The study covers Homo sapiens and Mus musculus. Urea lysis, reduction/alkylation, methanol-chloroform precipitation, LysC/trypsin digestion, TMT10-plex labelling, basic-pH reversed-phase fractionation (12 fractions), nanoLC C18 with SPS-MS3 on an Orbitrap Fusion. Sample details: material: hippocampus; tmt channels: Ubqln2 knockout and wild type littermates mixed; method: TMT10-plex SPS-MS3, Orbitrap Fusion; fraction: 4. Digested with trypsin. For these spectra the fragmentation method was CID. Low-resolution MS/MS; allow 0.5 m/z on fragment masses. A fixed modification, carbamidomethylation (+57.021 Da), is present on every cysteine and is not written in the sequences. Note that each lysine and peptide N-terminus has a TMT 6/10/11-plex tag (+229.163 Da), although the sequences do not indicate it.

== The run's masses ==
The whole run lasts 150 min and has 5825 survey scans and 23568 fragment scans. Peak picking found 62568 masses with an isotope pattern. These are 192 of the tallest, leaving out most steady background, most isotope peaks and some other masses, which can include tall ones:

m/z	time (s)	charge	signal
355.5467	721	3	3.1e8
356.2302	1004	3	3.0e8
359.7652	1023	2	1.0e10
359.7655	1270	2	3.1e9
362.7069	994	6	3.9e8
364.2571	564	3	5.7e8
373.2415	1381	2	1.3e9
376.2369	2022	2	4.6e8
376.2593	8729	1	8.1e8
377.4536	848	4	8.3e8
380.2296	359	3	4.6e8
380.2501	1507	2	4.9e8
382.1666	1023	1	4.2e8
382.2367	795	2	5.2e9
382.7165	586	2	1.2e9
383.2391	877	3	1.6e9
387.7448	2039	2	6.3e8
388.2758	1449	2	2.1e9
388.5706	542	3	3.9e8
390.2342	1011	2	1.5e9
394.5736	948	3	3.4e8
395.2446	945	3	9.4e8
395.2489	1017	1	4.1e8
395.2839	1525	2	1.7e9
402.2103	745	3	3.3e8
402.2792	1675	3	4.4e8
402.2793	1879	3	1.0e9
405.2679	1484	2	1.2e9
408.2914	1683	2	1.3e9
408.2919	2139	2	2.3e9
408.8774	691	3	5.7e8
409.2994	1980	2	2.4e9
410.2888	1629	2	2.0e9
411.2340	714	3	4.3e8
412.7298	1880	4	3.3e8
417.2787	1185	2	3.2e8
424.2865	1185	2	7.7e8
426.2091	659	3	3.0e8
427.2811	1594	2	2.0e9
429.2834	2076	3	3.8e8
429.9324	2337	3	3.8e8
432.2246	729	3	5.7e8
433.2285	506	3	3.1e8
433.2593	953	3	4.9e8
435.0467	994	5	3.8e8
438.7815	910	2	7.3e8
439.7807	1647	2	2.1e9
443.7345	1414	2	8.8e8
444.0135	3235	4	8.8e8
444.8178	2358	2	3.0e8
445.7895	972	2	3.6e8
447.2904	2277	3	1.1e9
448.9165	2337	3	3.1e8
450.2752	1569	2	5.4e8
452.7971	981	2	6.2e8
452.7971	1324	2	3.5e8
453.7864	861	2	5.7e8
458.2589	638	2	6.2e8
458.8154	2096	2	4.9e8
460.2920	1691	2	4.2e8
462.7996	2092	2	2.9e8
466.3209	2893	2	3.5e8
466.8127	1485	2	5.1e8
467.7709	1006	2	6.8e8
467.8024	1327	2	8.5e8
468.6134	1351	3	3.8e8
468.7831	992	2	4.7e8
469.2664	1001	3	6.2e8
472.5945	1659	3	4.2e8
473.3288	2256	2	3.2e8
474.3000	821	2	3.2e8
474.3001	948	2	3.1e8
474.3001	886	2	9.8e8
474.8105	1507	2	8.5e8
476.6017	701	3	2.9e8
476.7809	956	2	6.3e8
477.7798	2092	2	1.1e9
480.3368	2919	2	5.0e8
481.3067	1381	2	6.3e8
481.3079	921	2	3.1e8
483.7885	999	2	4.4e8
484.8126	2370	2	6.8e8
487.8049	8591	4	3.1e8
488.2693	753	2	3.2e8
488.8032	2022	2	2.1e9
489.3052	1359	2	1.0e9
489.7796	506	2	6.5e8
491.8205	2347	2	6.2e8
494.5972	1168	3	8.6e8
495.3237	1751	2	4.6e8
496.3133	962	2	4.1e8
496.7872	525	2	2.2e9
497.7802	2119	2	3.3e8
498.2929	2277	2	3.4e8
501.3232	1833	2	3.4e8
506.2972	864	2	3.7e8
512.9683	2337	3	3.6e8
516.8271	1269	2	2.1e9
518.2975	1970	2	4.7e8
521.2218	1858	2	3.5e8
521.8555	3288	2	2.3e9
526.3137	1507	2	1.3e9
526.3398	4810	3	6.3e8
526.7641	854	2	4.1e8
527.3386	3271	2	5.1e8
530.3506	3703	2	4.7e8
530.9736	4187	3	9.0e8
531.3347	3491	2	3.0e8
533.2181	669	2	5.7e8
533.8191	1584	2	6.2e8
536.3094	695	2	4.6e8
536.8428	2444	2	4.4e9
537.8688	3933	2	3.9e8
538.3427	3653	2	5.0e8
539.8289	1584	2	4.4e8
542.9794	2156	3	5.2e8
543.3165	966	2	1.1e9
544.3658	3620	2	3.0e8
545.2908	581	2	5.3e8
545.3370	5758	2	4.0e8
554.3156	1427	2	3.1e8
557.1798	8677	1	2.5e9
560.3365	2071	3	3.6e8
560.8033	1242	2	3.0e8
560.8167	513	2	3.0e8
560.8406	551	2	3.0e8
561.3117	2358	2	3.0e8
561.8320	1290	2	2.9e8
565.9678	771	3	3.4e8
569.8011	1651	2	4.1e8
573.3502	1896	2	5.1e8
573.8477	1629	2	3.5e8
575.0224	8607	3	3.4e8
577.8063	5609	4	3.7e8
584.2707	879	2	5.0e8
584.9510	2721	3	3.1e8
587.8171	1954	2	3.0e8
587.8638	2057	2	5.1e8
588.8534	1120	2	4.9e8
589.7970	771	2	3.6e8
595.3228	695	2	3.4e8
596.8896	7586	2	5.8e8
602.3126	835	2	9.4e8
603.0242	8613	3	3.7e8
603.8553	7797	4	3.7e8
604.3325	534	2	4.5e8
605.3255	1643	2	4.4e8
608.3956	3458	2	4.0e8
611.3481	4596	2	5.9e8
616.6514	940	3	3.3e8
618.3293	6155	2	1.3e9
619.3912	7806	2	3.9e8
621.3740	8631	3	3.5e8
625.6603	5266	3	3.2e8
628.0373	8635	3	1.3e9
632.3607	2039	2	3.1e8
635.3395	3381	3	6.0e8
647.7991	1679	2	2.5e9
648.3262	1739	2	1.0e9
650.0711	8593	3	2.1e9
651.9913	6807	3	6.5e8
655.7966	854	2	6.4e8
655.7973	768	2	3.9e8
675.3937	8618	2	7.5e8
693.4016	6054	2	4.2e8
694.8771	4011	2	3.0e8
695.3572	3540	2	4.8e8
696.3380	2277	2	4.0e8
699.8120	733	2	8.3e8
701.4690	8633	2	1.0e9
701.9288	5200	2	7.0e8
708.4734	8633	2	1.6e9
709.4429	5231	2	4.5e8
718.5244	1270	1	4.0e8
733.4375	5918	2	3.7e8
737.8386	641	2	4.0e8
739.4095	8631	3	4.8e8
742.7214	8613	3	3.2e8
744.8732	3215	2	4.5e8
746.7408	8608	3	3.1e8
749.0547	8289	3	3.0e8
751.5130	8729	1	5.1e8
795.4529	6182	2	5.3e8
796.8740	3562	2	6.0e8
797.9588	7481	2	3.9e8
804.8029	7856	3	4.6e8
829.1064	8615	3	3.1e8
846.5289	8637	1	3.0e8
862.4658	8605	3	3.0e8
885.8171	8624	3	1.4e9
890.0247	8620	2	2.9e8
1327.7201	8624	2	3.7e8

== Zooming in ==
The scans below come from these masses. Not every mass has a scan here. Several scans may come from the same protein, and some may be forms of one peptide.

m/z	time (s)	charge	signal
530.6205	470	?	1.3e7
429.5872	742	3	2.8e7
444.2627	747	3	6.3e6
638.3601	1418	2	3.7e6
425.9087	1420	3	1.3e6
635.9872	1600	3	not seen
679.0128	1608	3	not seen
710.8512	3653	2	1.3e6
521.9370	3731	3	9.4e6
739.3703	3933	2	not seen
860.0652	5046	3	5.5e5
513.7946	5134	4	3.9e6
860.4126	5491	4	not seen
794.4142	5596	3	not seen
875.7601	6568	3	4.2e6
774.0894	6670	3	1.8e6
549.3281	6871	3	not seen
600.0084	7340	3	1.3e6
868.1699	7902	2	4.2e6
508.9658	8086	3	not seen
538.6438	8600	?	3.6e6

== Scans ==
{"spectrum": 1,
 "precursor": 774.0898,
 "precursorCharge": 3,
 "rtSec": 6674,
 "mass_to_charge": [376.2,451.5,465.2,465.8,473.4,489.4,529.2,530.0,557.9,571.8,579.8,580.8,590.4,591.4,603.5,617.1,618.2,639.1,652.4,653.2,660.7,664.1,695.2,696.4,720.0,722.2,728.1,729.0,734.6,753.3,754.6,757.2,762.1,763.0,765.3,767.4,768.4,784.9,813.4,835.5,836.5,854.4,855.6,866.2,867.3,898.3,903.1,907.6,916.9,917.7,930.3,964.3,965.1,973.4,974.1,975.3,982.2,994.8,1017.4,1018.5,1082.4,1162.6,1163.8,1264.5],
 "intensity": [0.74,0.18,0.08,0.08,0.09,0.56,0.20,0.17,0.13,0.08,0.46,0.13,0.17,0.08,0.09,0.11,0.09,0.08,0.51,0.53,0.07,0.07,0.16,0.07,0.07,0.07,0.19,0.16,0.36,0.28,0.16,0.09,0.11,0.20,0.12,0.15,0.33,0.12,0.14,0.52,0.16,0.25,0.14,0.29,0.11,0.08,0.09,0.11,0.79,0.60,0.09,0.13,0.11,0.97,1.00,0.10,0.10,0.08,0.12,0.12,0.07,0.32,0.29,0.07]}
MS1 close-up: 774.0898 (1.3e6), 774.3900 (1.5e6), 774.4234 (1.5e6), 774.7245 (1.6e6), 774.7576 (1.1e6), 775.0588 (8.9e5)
Assignment: YGMNPHQTPAQLYTLK (99%)
Peaks accounted for: [(973.4, "b15^2"), (916.9, "b14^2"), (376.2, "y1"), (489.4, "y2"), (579.8, "b8^2"), (768.4, "precursor-18^3"), (1162.6, "y8"), (866.2, "b13^2 or y5"), (1163.8, "y8 iso1"), (753.3, "y4"), (529.2, "b7^2"), (728.1, "b11^2"), (590.4, "y3"), (695.2, "b4"), (813.4, "y12^2"), (765.3, "y11^2"), (907.6, "b14-18^2"), (591.4, "y3 iso1"), (465.2, "b6^2"), (664.1, "b10^2")]

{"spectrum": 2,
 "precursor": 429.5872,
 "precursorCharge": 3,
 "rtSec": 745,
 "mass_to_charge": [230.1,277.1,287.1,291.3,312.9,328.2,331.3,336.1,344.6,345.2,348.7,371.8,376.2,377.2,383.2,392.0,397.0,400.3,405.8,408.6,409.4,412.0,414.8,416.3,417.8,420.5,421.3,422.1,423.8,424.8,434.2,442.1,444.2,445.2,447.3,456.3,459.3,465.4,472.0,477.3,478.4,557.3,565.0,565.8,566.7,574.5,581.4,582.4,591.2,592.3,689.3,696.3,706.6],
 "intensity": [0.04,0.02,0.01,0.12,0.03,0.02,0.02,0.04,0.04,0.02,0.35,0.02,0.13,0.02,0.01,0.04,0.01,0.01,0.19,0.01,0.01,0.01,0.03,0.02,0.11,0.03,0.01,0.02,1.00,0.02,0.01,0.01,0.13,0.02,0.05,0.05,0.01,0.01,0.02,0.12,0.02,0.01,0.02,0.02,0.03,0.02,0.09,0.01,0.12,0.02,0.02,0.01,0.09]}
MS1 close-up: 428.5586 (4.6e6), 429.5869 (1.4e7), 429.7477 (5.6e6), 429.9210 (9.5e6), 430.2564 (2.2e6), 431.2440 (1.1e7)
Assignment: TIHDNTK (99%)
Peaks accounted for: [(423.8, "precursor-18^3"), (348.7, "b4^2"), (405.8, "b5^2"), (444.2, "b2"), (376.2, "y1"), (291.3, "b3^2"), (477.3, "y2"), (591.2, "y3"), (581.4, "b3"), (447.3, "b6-18^2"), (456.3, "b6^2"), (344.6, "y4-18^2"), (592.3, "y3 iso1"), (478.4, "y2 iso1"), (445.2, "b2 iso1"), (377.2, "y1 iso1"), (582.4, "b3 iso1")]

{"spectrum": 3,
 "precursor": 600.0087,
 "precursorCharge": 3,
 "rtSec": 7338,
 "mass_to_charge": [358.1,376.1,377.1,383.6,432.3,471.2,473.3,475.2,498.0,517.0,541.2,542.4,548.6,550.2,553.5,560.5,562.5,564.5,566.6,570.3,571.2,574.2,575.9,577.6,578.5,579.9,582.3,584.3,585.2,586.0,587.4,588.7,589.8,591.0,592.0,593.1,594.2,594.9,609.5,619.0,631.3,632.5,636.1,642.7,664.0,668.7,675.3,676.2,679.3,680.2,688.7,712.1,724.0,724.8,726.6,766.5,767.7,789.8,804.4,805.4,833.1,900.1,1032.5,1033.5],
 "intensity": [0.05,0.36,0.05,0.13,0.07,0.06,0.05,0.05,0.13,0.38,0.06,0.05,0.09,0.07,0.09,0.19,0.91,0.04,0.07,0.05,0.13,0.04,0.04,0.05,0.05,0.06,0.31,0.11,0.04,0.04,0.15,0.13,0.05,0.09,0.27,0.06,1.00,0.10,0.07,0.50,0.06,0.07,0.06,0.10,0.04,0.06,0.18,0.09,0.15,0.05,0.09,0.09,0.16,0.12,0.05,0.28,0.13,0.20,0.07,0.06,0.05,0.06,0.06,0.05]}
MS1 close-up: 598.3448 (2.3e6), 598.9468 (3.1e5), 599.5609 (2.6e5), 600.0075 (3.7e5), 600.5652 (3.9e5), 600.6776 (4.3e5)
Assignment: LQAHSPMELWK (99%)
Peaks accounted for: [(594.2, "precursor-18^3"), (562.5, "b8^2 or y2"), (619.0, "b9^2"), (517.0, "y6^2"), (376.1, "y1"), (766.5, "b5"), (560.5, "y7^2"), (675.3, "y3"), (679.3, "b4"), (383.6, "b5^2"), (498.0, "b7^2"), (712.1, "b10^2"), (676.2, "y3 iso1"), (553.5, "b8-18^2"), (432.3, "b6^2"), (804.4, "y4"), (471.2, "b2"), (1032.5, "y6"), (377.1, "y1 iso1"), (680.2, "b4 iso1"), (1033.5, "y6 iso1")]

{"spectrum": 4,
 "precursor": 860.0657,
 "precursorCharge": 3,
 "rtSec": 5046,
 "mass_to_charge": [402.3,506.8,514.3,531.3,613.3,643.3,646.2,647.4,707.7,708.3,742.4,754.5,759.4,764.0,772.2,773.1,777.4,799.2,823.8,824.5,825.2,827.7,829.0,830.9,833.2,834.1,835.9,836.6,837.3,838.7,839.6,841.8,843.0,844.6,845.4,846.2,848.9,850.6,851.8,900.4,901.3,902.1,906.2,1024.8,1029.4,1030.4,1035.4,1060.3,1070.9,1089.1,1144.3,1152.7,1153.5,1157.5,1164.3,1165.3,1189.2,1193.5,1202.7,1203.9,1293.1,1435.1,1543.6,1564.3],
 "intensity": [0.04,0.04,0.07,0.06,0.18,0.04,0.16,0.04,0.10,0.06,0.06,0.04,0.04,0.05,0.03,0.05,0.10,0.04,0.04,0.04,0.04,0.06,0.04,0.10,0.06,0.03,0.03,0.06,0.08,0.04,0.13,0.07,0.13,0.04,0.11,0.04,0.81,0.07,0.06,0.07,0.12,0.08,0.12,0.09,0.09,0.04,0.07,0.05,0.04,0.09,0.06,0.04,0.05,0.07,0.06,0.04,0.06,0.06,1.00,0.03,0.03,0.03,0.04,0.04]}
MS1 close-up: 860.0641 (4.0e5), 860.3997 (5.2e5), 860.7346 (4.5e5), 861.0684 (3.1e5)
Assignment: NGLVEGTEQQEEEEMDEQVR (99%)
Peaks accounted for: [(1202.7, "b19^2"), (613.3, "b4"), (646.2, "y5"), (839.6, "y13^2"), (901.3, "b14^2"), (906.2, "y7"), (830.9, "y13-18^2"), (777.4, "y6"), (707.7, "b11^2"), (1029.4, "b8"), (1024.8, "b16^2"), (1089.1, "b17^2"), (837.3, "b13^2"), (1035.4, "y8"), (1157.5, "b9"), (900.4, "b7"), (514.3, "b3"), (531.3, "y4"), (1193.5, "b19-18^2"), (742.4, "b5"), (1030.4, "b8 iso1"), (402.3, "y3"), (1543.6, "b12"), (643.3, "b10^2")]

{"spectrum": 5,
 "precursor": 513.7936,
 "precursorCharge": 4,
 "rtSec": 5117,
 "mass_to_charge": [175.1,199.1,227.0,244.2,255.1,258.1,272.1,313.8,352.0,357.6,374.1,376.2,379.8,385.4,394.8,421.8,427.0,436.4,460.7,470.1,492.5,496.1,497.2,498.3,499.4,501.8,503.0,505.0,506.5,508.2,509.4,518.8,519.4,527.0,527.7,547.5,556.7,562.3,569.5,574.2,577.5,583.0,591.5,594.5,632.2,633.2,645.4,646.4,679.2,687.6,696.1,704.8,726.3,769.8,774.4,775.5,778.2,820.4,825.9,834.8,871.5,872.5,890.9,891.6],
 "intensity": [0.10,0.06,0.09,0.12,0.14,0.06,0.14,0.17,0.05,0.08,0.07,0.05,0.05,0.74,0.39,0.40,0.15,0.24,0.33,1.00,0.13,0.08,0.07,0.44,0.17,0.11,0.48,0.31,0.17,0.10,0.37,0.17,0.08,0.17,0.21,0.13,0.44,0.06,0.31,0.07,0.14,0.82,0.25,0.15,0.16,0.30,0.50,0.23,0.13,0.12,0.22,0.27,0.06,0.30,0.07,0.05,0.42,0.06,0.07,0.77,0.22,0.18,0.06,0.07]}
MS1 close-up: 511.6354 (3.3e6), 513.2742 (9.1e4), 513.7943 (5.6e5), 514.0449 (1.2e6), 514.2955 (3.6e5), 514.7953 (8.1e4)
Assignment: RESTRPPQPEFLLPR (99%)
Peaks accounted for: [(470.1, "b10^3"), (834.8, "b12^2"), (385.4, "y3"), (645.4, "y5"), (498.3, "y4"), (556.7, "b12^3 or y14^3"), (778.2, "b11^2"), (394.8, "b8^3"), (509.4, "precursor-18^4"), (704.8, "b10^2"), (591.5, "b8^2"), (436.4, "y7^2"), (646.4, "y5 iso1"), (871.5, "y7"), (527.7, "b7^2"), (499.4, "y4 iso1"), (594.5, "b13^3"), (272.1, "y2"), (255.1, "y2-17"), (175.1, "y1"), (574.2, "a3"), (774.4, "y6"), (890.9, "b13^2"), (258.1, "b2^2")]

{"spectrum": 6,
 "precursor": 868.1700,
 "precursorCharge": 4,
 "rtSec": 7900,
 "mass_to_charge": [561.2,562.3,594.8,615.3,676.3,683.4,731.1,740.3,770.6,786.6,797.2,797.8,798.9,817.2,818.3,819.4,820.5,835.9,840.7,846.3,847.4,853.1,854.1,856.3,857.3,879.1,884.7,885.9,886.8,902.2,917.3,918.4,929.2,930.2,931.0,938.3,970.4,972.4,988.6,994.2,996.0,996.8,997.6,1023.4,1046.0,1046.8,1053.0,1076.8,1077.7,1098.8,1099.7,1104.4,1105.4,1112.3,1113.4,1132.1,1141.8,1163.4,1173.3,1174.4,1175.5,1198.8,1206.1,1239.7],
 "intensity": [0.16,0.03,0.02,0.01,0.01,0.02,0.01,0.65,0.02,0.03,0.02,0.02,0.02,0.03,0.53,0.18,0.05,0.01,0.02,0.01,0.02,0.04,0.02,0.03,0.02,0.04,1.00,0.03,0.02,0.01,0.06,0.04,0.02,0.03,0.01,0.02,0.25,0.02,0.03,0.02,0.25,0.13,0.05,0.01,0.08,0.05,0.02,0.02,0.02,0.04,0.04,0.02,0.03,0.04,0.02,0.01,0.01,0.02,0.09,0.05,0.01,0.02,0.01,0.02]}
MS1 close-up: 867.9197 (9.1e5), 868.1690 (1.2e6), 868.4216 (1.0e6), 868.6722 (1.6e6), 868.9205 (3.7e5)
Assignment: MENVDVRDEWQDEDLPRPLPEDTGVER via the M+1 peak (98%)
Peaks accounted for: [(884.7, "y22^3"), (740.3, "y13^2"), (818.3, "b5"), (996.0, "b14^2"), (970.4, "b22^3"), (819.4, "b5 iso1"), (561.2, "y5"), (917.3, "b6"), (918.4, "b6 iso1"), (1112.3, "y10"), (562.3, "y5 iso1"), (1113.4, "y10 iso1")]

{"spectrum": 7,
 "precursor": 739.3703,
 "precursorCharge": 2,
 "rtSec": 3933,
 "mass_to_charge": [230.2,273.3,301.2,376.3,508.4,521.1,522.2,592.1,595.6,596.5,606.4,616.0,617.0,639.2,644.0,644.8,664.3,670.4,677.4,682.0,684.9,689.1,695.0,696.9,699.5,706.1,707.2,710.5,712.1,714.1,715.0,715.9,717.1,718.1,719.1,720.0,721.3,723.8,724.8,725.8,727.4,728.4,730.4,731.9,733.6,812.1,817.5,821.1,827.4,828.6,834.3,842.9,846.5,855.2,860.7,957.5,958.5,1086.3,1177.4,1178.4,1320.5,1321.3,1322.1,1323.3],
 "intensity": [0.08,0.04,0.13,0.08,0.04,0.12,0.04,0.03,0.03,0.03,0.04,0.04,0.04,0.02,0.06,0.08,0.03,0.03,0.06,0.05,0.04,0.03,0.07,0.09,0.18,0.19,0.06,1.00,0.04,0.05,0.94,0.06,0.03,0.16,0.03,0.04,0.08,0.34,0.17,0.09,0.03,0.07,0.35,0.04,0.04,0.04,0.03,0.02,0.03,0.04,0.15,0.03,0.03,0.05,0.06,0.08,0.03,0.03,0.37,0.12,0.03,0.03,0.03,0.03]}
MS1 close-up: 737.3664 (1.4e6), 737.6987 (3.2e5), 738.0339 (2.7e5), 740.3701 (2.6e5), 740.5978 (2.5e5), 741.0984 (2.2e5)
Assignment: APFVPTDECGR (95%)
Peaks accounted for: [(1177.4, "y10"), (730.4, "precursor-18^2"), (834.3, "y7"), (301.2, "b1"), (1178.4, "y10 iso1"), (521.1, "y4"), (957.5, "b7"), (522.2, "y4 iso1"), (273.3, "a1"), (958.5, "b7 iso1"), (1086.3, "b8")]

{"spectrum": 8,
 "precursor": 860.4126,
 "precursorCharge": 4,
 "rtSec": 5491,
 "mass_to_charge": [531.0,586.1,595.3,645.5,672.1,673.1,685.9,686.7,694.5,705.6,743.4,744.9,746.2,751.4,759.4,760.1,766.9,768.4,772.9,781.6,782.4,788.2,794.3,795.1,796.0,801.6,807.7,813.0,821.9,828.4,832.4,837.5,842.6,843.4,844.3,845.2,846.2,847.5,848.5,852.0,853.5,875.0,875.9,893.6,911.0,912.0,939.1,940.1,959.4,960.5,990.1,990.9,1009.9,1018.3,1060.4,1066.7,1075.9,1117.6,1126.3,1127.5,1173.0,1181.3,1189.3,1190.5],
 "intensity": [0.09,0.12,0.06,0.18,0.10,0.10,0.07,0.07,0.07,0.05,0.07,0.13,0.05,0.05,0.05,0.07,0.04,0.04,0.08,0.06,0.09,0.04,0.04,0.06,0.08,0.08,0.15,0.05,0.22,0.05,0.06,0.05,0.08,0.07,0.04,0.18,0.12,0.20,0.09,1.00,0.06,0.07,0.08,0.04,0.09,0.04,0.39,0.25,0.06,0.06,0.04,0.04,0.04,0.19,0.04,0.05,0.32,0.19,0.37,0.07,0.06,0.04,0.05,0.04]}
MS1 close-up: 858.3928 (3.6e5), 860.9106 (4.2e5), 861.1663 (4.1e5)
Assignment: ELAEATDTQTDGTGADTSDASSVSLDVRPGSR (90%)
Peaks accounted for: [(939.1, "y19^2"), (1126.3, "y23^2"), (1075.9, "y22^2"), (1018.3, "y21^2"), (645.5, "b10^2"), (531.0, "b8^2"), (743.4, "b5"), (875.0, "y17^2"), (959.4, "b7"), (768.4, "y7-18")]

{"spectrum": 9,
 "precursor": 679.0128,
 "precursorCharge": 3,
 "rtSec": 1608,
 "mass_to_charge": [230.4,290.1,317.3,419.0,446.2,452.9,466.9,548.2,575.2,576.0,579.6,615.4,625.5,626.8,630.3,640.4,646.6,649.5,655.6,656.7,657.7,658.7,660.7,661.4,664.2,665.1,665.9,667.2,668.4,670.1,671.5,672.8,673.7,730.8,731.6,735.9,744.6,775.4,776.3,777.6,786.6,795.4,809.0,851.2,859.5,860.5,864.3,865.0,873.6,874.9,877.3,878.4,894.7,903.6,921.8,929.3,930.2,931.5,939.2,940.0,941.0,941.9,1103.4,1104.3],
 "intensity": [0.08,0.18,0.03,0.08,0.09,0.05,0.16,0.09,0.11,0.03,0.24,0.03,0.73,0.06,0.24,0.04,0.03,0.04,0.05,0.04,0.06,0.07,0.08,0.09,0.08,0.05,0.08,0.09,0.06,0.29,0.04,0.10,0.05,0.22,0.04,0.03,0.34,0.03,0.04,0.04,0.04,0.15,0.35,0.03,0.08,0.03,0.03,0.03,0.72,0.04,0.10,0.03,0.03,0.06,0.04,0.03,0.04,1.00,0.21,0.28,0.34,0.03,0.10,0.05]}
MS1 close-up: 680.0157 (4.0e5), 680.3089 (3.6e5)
Assignment: SEEKPETVEEEDR (99%)
Peaks accounted for: [(873.6, "b11^2"), (809.0, "b10^2"), (744.6, "b9^2"), (579.6, "b6^2"), (630.3, "b7^2"), (730.8, "y10^2"), (290.1, "y2"), (466.9, "b4^2"), (795.4, "y11^2"), (575.2, "b3"), (877.3, "y7"), (1103.4, "y9"), (548.2, "y4"), (446.2, "b2"), (419.0, "y3"), (1104.3, "y9 iso1"), (776.3, "y6"), (317.3, "b1"), (576.0, "b3 iso1"), (878.4, "y7 iso1")]

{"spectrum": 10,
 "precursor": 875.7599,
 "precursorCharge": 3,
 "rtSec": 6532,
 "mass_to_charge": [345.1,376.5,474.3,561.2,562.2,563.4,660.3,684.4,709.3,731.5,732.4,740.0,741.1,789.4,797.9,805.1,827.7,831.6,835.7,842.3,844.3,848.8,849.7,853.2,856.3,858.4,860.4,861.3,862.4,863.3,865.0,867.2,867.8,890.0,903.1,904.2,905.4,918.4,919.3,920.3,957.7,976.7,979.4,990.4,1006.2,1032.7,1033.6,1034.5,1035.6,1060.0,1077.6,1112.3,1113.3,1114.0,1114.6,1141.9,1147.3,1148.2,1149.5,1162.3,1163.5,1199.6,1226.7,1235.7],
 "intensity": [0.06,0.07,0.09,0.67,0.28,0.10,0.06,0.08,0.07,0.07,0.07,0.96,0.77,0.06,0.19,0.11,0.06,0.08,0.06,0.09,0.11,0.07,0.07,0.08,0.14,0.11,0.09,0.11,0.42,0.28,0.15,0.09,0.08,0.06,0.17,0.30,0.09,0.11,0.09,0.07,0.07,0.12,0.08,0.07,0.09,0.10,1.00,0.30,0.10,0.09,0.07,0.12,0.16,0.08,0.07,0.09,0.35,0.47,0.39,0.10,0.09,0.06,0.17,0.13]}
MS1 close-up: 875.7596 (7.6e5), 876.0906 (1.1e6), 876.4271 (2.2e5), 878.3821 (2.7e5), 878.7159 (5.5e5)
Assignment: DEWQDEDLPRPLPEDTGVER (99%)
Peaks accounted for: [(740.0, "y13^2"), (561.2, "y5"), (862.4, "b12^2"), (1147.3, "b7"), (562.2, "y5 iso1"), (903.1, "b5"), (1112.3, "y10"), (805.1, "y7"), (1032.7, "b15^2"), (660.3, "b3"), (345.1, "b1")]

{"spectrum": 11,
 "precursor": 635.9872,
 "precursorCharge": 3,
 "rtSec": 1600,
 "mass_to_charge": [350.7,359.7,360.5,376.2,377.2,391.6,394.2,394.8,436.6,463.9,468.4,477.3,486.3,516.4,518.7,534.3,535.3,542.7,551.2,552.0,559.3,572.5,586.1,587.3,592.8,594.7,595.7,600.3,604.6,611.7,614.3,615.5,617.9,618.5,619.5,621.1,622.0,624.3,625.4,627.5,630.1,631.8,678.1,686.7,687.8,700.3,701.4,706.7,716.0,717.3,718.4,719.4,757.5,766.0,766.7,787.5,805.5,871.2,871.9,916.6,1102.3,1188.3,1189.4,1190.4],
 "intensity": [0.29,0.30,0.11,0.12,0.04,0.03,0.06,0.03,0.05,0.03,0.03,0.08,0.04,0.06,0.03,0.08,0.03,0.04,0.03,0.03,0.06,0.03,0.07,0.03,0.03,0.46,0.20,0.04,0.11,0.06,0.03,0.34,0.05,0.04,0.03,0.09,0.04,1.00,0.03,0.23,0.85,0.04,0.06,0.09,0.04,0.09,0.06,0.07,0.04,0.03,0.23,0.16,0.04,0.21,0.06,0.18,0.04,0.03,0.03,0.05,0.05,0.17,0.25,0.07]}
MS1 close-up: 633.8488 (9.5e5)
Assignment: AEEPSGADDSPSGTK (99%)
Peaks accounted for: [(630.1, "precursor-18^3"), (594.7, "b10^2"), (359.7, "y5^2"), (718.4, "y5"), (766.0, "b14^2"), (787.5, "y6-18"), (376.2, "y1"), (686.7, "b12^2"), (700.3, "y5-18"), (477.3, "y2"), (534.3, "y3"), (559.3, "b3"), (805.5, "y6"), (377.2, "y1 iso1"), (551.2, "b9^2"), (535.3, "y3 iso1")]

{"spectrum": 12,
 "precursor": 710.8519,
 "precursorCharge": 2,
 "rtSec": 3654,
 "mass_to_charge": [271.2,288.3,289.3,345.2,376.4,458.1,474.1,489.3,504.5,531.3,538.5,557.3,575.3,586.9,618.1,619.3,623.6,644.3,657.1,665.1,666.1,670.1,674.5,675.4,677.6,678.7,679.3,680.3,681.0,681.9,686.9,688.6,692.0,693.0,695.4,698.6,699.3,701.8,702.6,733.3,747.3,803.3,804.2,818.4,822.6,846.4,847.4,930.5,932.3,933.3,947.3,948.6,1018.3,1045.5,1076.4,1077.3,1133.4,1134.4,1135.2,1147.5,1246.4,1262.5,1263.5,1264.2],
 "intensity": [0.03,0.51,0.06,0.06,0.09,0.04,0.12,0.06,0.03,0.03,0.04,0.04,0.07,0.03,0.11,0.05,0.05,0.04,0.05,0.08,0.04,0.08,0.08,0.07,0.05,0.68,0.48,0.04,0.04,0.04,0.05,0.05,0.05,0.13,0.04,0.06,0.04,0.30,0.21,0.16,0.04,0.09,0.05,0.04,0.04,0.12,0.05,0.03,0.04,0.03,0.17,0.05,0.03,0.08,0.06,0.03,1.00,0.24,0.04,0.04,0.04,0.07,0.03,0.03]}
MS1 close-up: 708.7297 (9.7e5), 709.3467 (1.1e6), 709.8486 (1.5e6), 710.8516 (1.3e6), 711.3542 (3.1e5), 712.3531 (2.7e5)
Assignment: DICEAEADIR (99%)
Peaks accounted for: [(1133.4, "b8"), (288.3, "y2"), (701.8, "precursor-18^2"), (1134.4, "b8 iso1"), (947.3, "b6"), (474.1, "y4"), (618.1, "b3"), (803.3, "y7"), (674.5, "y6"), (345.2, "b1"), (1076.4, "y9"), (619.3, "b3 iso1"), (804.2, "y7 iso1"), (1246.4, "b9"), (458.1, "b2"), (818.4, "b5"), (747.3, "b4"), (1018.3, "b7"), (1077.3, "y9 iso1")]

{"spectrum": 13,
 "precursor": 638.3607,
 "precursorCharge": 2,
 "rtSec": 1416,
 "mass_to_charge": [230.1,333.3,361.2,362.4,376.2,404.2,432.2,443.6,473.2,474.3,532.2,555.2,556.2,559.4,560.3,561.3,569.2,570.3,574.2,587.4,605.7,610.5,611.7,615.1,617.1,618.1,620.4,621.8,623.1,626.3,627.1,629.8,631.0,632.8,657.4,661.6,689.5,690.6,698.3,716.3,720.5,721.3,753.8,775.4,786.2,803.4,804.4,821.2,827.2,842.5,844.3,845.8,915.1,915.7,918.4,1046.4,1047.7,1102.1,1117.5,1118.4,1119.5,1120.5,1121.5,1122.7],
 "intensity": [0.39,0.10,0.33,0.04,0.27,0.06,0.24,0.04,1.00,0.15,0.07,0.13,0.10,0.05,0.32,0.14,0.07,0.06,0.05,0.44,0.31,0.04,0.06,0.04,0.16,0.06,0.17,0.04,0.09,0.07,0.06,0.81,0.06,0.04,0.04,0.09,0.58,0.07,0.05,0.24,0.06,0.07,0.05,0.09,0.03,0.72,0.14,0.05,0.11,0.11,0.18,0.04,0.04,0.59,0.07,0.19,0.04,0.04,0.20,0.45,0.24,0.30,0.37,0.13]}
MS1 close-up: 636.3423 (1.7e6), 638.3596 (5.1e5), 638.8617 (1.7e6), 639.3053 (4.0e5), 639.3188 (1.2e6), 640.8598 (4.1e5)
Assignment: MAQENPK (99%)
Peaks accounted for: [(473.2, "y2"), (629.8, "precursor-18^2"), (803.4, "b5"), (689.5, "b4"), (587.4, "y3"), (361.2, "b1"), (560.3, "b3"), (376.2, "y1"), (716.3, "y4"), (432.2, "b2"), (844.3, "y5"), (474.3, "y2 iso1"), (804.4, "b5 iso1"), (561.3, "b3 iso1"), (333.3, "a1"), (690.6, "b4 iso1"), (404.2, "a2"), (698.3, "y4-18")]

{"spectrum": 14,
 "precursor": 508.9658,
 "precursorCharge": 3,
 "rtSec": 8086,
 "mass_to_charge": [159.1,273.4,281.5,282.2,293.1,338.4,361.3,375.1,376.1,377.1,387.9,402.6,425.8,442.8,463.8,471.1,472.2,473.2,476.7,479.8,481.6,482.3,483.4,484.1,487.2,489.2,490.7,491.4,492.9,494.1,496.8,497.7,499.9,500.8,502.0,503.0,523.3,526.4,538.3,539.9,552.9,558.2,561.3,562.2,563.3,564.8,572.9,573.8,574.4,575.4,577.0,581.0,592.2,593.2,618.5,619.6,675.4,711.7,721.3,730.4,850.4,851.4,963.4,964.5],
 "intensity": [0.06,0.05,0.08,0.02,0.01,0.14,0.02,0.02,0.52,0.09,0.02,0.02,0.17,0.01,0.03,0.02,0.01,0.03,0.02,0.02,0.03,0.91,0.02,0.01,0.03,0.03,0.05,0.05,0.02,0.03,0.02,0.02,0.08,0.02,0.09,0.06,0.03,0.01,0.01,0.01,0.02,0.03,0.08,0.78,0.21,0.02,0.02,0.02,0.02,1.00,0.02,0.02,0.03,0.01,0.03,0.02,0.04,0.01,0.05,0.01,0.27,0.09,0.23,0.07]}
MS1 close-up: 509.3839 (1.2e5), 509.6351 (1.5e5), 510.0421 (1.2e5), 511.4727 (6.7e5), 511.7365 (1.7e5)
Assignment: GTGLYELWK (99%)
Peaks accounted for: [(575.4, "b8^2"), (482.3, "b7^2"), (562.2, "y2"), (376.1, "y1"), (850.4, "b6"), (963.4, "b7"), (563.3, "y2 iso1"), (425.8, "b6^2"), (338.4, "y3^2"), (851.4, "b6 iso1"), (377.1, "y1 iso1"), (964.5, "b7 iso1"), (159.1, "imm W"), (721.3, "b5"), (675.4, "y3"), (558.2, "b4"), (473.2, "b7-18^2"), (361.3, "b5^2")]

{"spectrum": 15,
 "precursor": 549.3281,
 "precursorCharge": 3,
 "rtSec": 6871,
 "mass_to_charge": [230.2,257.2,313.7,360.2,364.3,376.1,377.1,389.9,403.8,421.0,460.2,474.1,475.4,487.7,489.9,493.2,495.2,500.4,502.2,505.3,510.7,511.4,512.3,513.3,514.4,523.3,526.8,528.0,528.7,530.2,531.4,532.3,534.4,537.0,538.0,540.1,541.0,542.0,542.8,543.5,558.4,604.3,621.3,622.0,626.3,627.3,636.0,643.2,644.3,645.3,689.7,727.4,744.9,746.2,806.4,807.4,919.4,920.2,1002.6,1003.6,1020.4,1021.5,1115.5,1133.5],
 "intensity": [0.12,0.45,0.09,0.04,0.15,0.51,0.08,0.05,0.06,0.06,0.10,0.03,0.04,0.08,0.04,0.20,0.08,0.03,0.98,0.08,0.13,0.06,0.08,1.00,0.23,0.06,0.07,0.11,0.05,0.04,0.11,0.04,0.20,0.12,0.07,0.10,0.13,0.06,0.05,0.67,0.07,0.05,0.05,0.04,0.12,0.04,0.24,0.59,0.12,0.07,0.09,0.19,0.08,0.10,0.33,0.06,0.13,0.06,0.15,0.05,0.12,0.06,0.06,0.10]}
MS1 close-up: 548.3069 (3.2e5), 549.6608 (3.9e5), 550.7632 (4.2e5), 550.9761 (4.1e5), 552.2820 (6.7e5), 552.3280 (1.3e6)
Assignment: GLQDYLTIHK (99%)
Peaks accounted for: [(513.3, "y2"), (502.2, "y6^2"), (543.5, "precursor-18^3"), (643.2, "b4"), (376.1, "y1"), (257.2, "y2^2"), (806.4, "b5"), (636.0, "b9^2"), (514.4, "y2 iso1"), (493.2, "y6-18^2"), (727.4, "y4"), (364.3, "y4^2"), (510.7, "b7^2"), (919.4, "b6"), (626.3, "y3"), (1020.4, "b7"), (644.3, "b4 iso1"), (1133.5, "b8"), (460.2, "b6^2"), (313.7, "y3^2"), (377.1, "y1 iso1"), (495.2, "y2-18"), (403.8, "b5^2"), (421.0, "y5^2"), (807.4, "b5 iso1"), (1021.5, "b7 iso1"), (627.3, "y3 iso1")]

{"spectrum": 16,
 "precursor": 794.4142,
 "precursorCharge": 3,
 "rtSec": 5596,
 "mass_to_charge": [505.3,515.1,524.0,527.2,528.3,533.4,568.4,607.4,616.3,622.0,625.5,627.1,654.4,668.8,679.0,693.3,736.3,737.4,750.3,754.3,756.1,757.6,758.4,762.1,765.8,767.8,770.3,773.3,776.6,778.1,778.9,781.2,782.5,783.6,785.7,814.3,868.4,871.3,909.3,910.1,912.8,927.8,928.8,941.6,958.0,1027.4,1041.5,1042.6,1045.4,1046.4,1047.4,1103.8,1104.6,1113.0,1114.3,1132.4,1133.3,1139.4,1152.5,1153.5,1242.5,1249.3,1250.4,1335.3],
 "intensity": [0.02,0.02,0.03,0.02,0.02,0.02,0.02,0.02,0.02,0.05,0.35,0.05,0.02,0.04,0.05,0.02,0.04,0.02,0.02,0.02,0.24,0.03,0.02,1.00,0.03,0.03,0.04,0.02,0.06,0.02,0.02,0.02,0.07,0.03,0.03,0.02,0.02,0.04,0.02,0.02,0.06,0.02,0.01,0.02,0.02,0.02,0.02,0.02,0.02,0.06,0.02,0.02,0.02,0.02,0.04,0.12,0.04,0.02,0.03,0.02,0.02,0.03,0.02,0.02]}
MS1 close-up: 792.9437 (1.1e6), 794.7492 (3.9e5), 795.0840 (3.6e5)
Assignment: LGGAVEDSSSPPSTLNLSGAHR (99%)
Peaks accounted for: [(625.5, "y12^2"), (756.1, "b6"), (1132.4, "b10"), (627.1, "b5"), (1114.3, "b10-18"), (1133.3, "b10 iso1"), (668.8, "y13^2"), (1152.5, "y11"), (1249.3, "y12"), (527.2, "y5"), (1103.8, "b21^2"), (754.3, "y7"), (1250.4, "y12 iso1"), (1153.5, "y11 iso1")]

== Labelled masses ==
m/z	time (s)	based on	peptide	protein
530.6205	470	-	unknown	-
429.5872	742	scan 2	TIHDNTK	Vps13c
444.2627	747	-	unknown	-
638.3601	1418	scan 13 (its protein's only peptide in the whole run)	MAQENPK	Sox14 (or a close relative) (rests on one peptide)
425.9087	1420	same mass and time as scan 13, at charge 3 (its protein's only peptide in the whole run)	MAQENPK	Sox14 (or a close relative) (rests on one peptide)
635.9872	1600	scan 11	AEEPSGADDSPSGTK	Zc3h11a
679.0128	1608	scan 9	SEEKPETVEEEDR	Atcay
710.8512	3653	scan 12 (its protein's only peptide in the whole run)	DICEAEADIR	Armcx4 (rests on one peptide)
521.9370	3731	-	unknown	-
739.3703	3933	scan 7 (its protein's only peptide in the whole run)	APFVPTDECGR	Znf622 (rests on one peptide)
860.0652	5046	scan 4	NGLVEGTEQQEEEEMDEQVR	Naa30
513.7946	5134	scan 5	RESTRPPQPEFLLPR	Atcay
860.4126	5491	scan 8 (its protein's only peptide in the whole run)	ELAEATDTQTDGTGADTSDASSVSLDVRPGSR	Tex264 (rests on one peptide)
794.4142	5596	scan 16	LGGAVEDSSSPPSTLNLSGAHR	Atcay
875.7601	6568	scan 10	DEWQDEDLPRPLPEDTGVER	Atcay
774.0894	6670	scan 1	YGMNPHQTPAQLYTLK	Atic
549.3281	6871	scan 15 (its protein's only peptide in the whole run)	GLQDYLTIHK	Trhde (rests on one peptide)
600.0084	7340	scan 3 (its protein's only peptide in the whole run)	LQAHSPMELWK	Dync2li1 (rests on one peptide)
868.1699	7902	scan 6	MENVDVRDEWQDEDLPRPLPEDTGVER via the M+1 peak	Atcay
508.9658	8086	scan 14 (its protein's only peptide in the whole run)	GTGLYELWK	Elp3 (rests on one peptide)
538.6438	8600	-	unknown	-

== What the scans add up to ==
- Scans 5, 6, 9, 10 and 16: 5 peptides of Caytaxin (Atcay, Q8BHE3). These scans cover residues 10-58 and 332-359 of its 372 residues.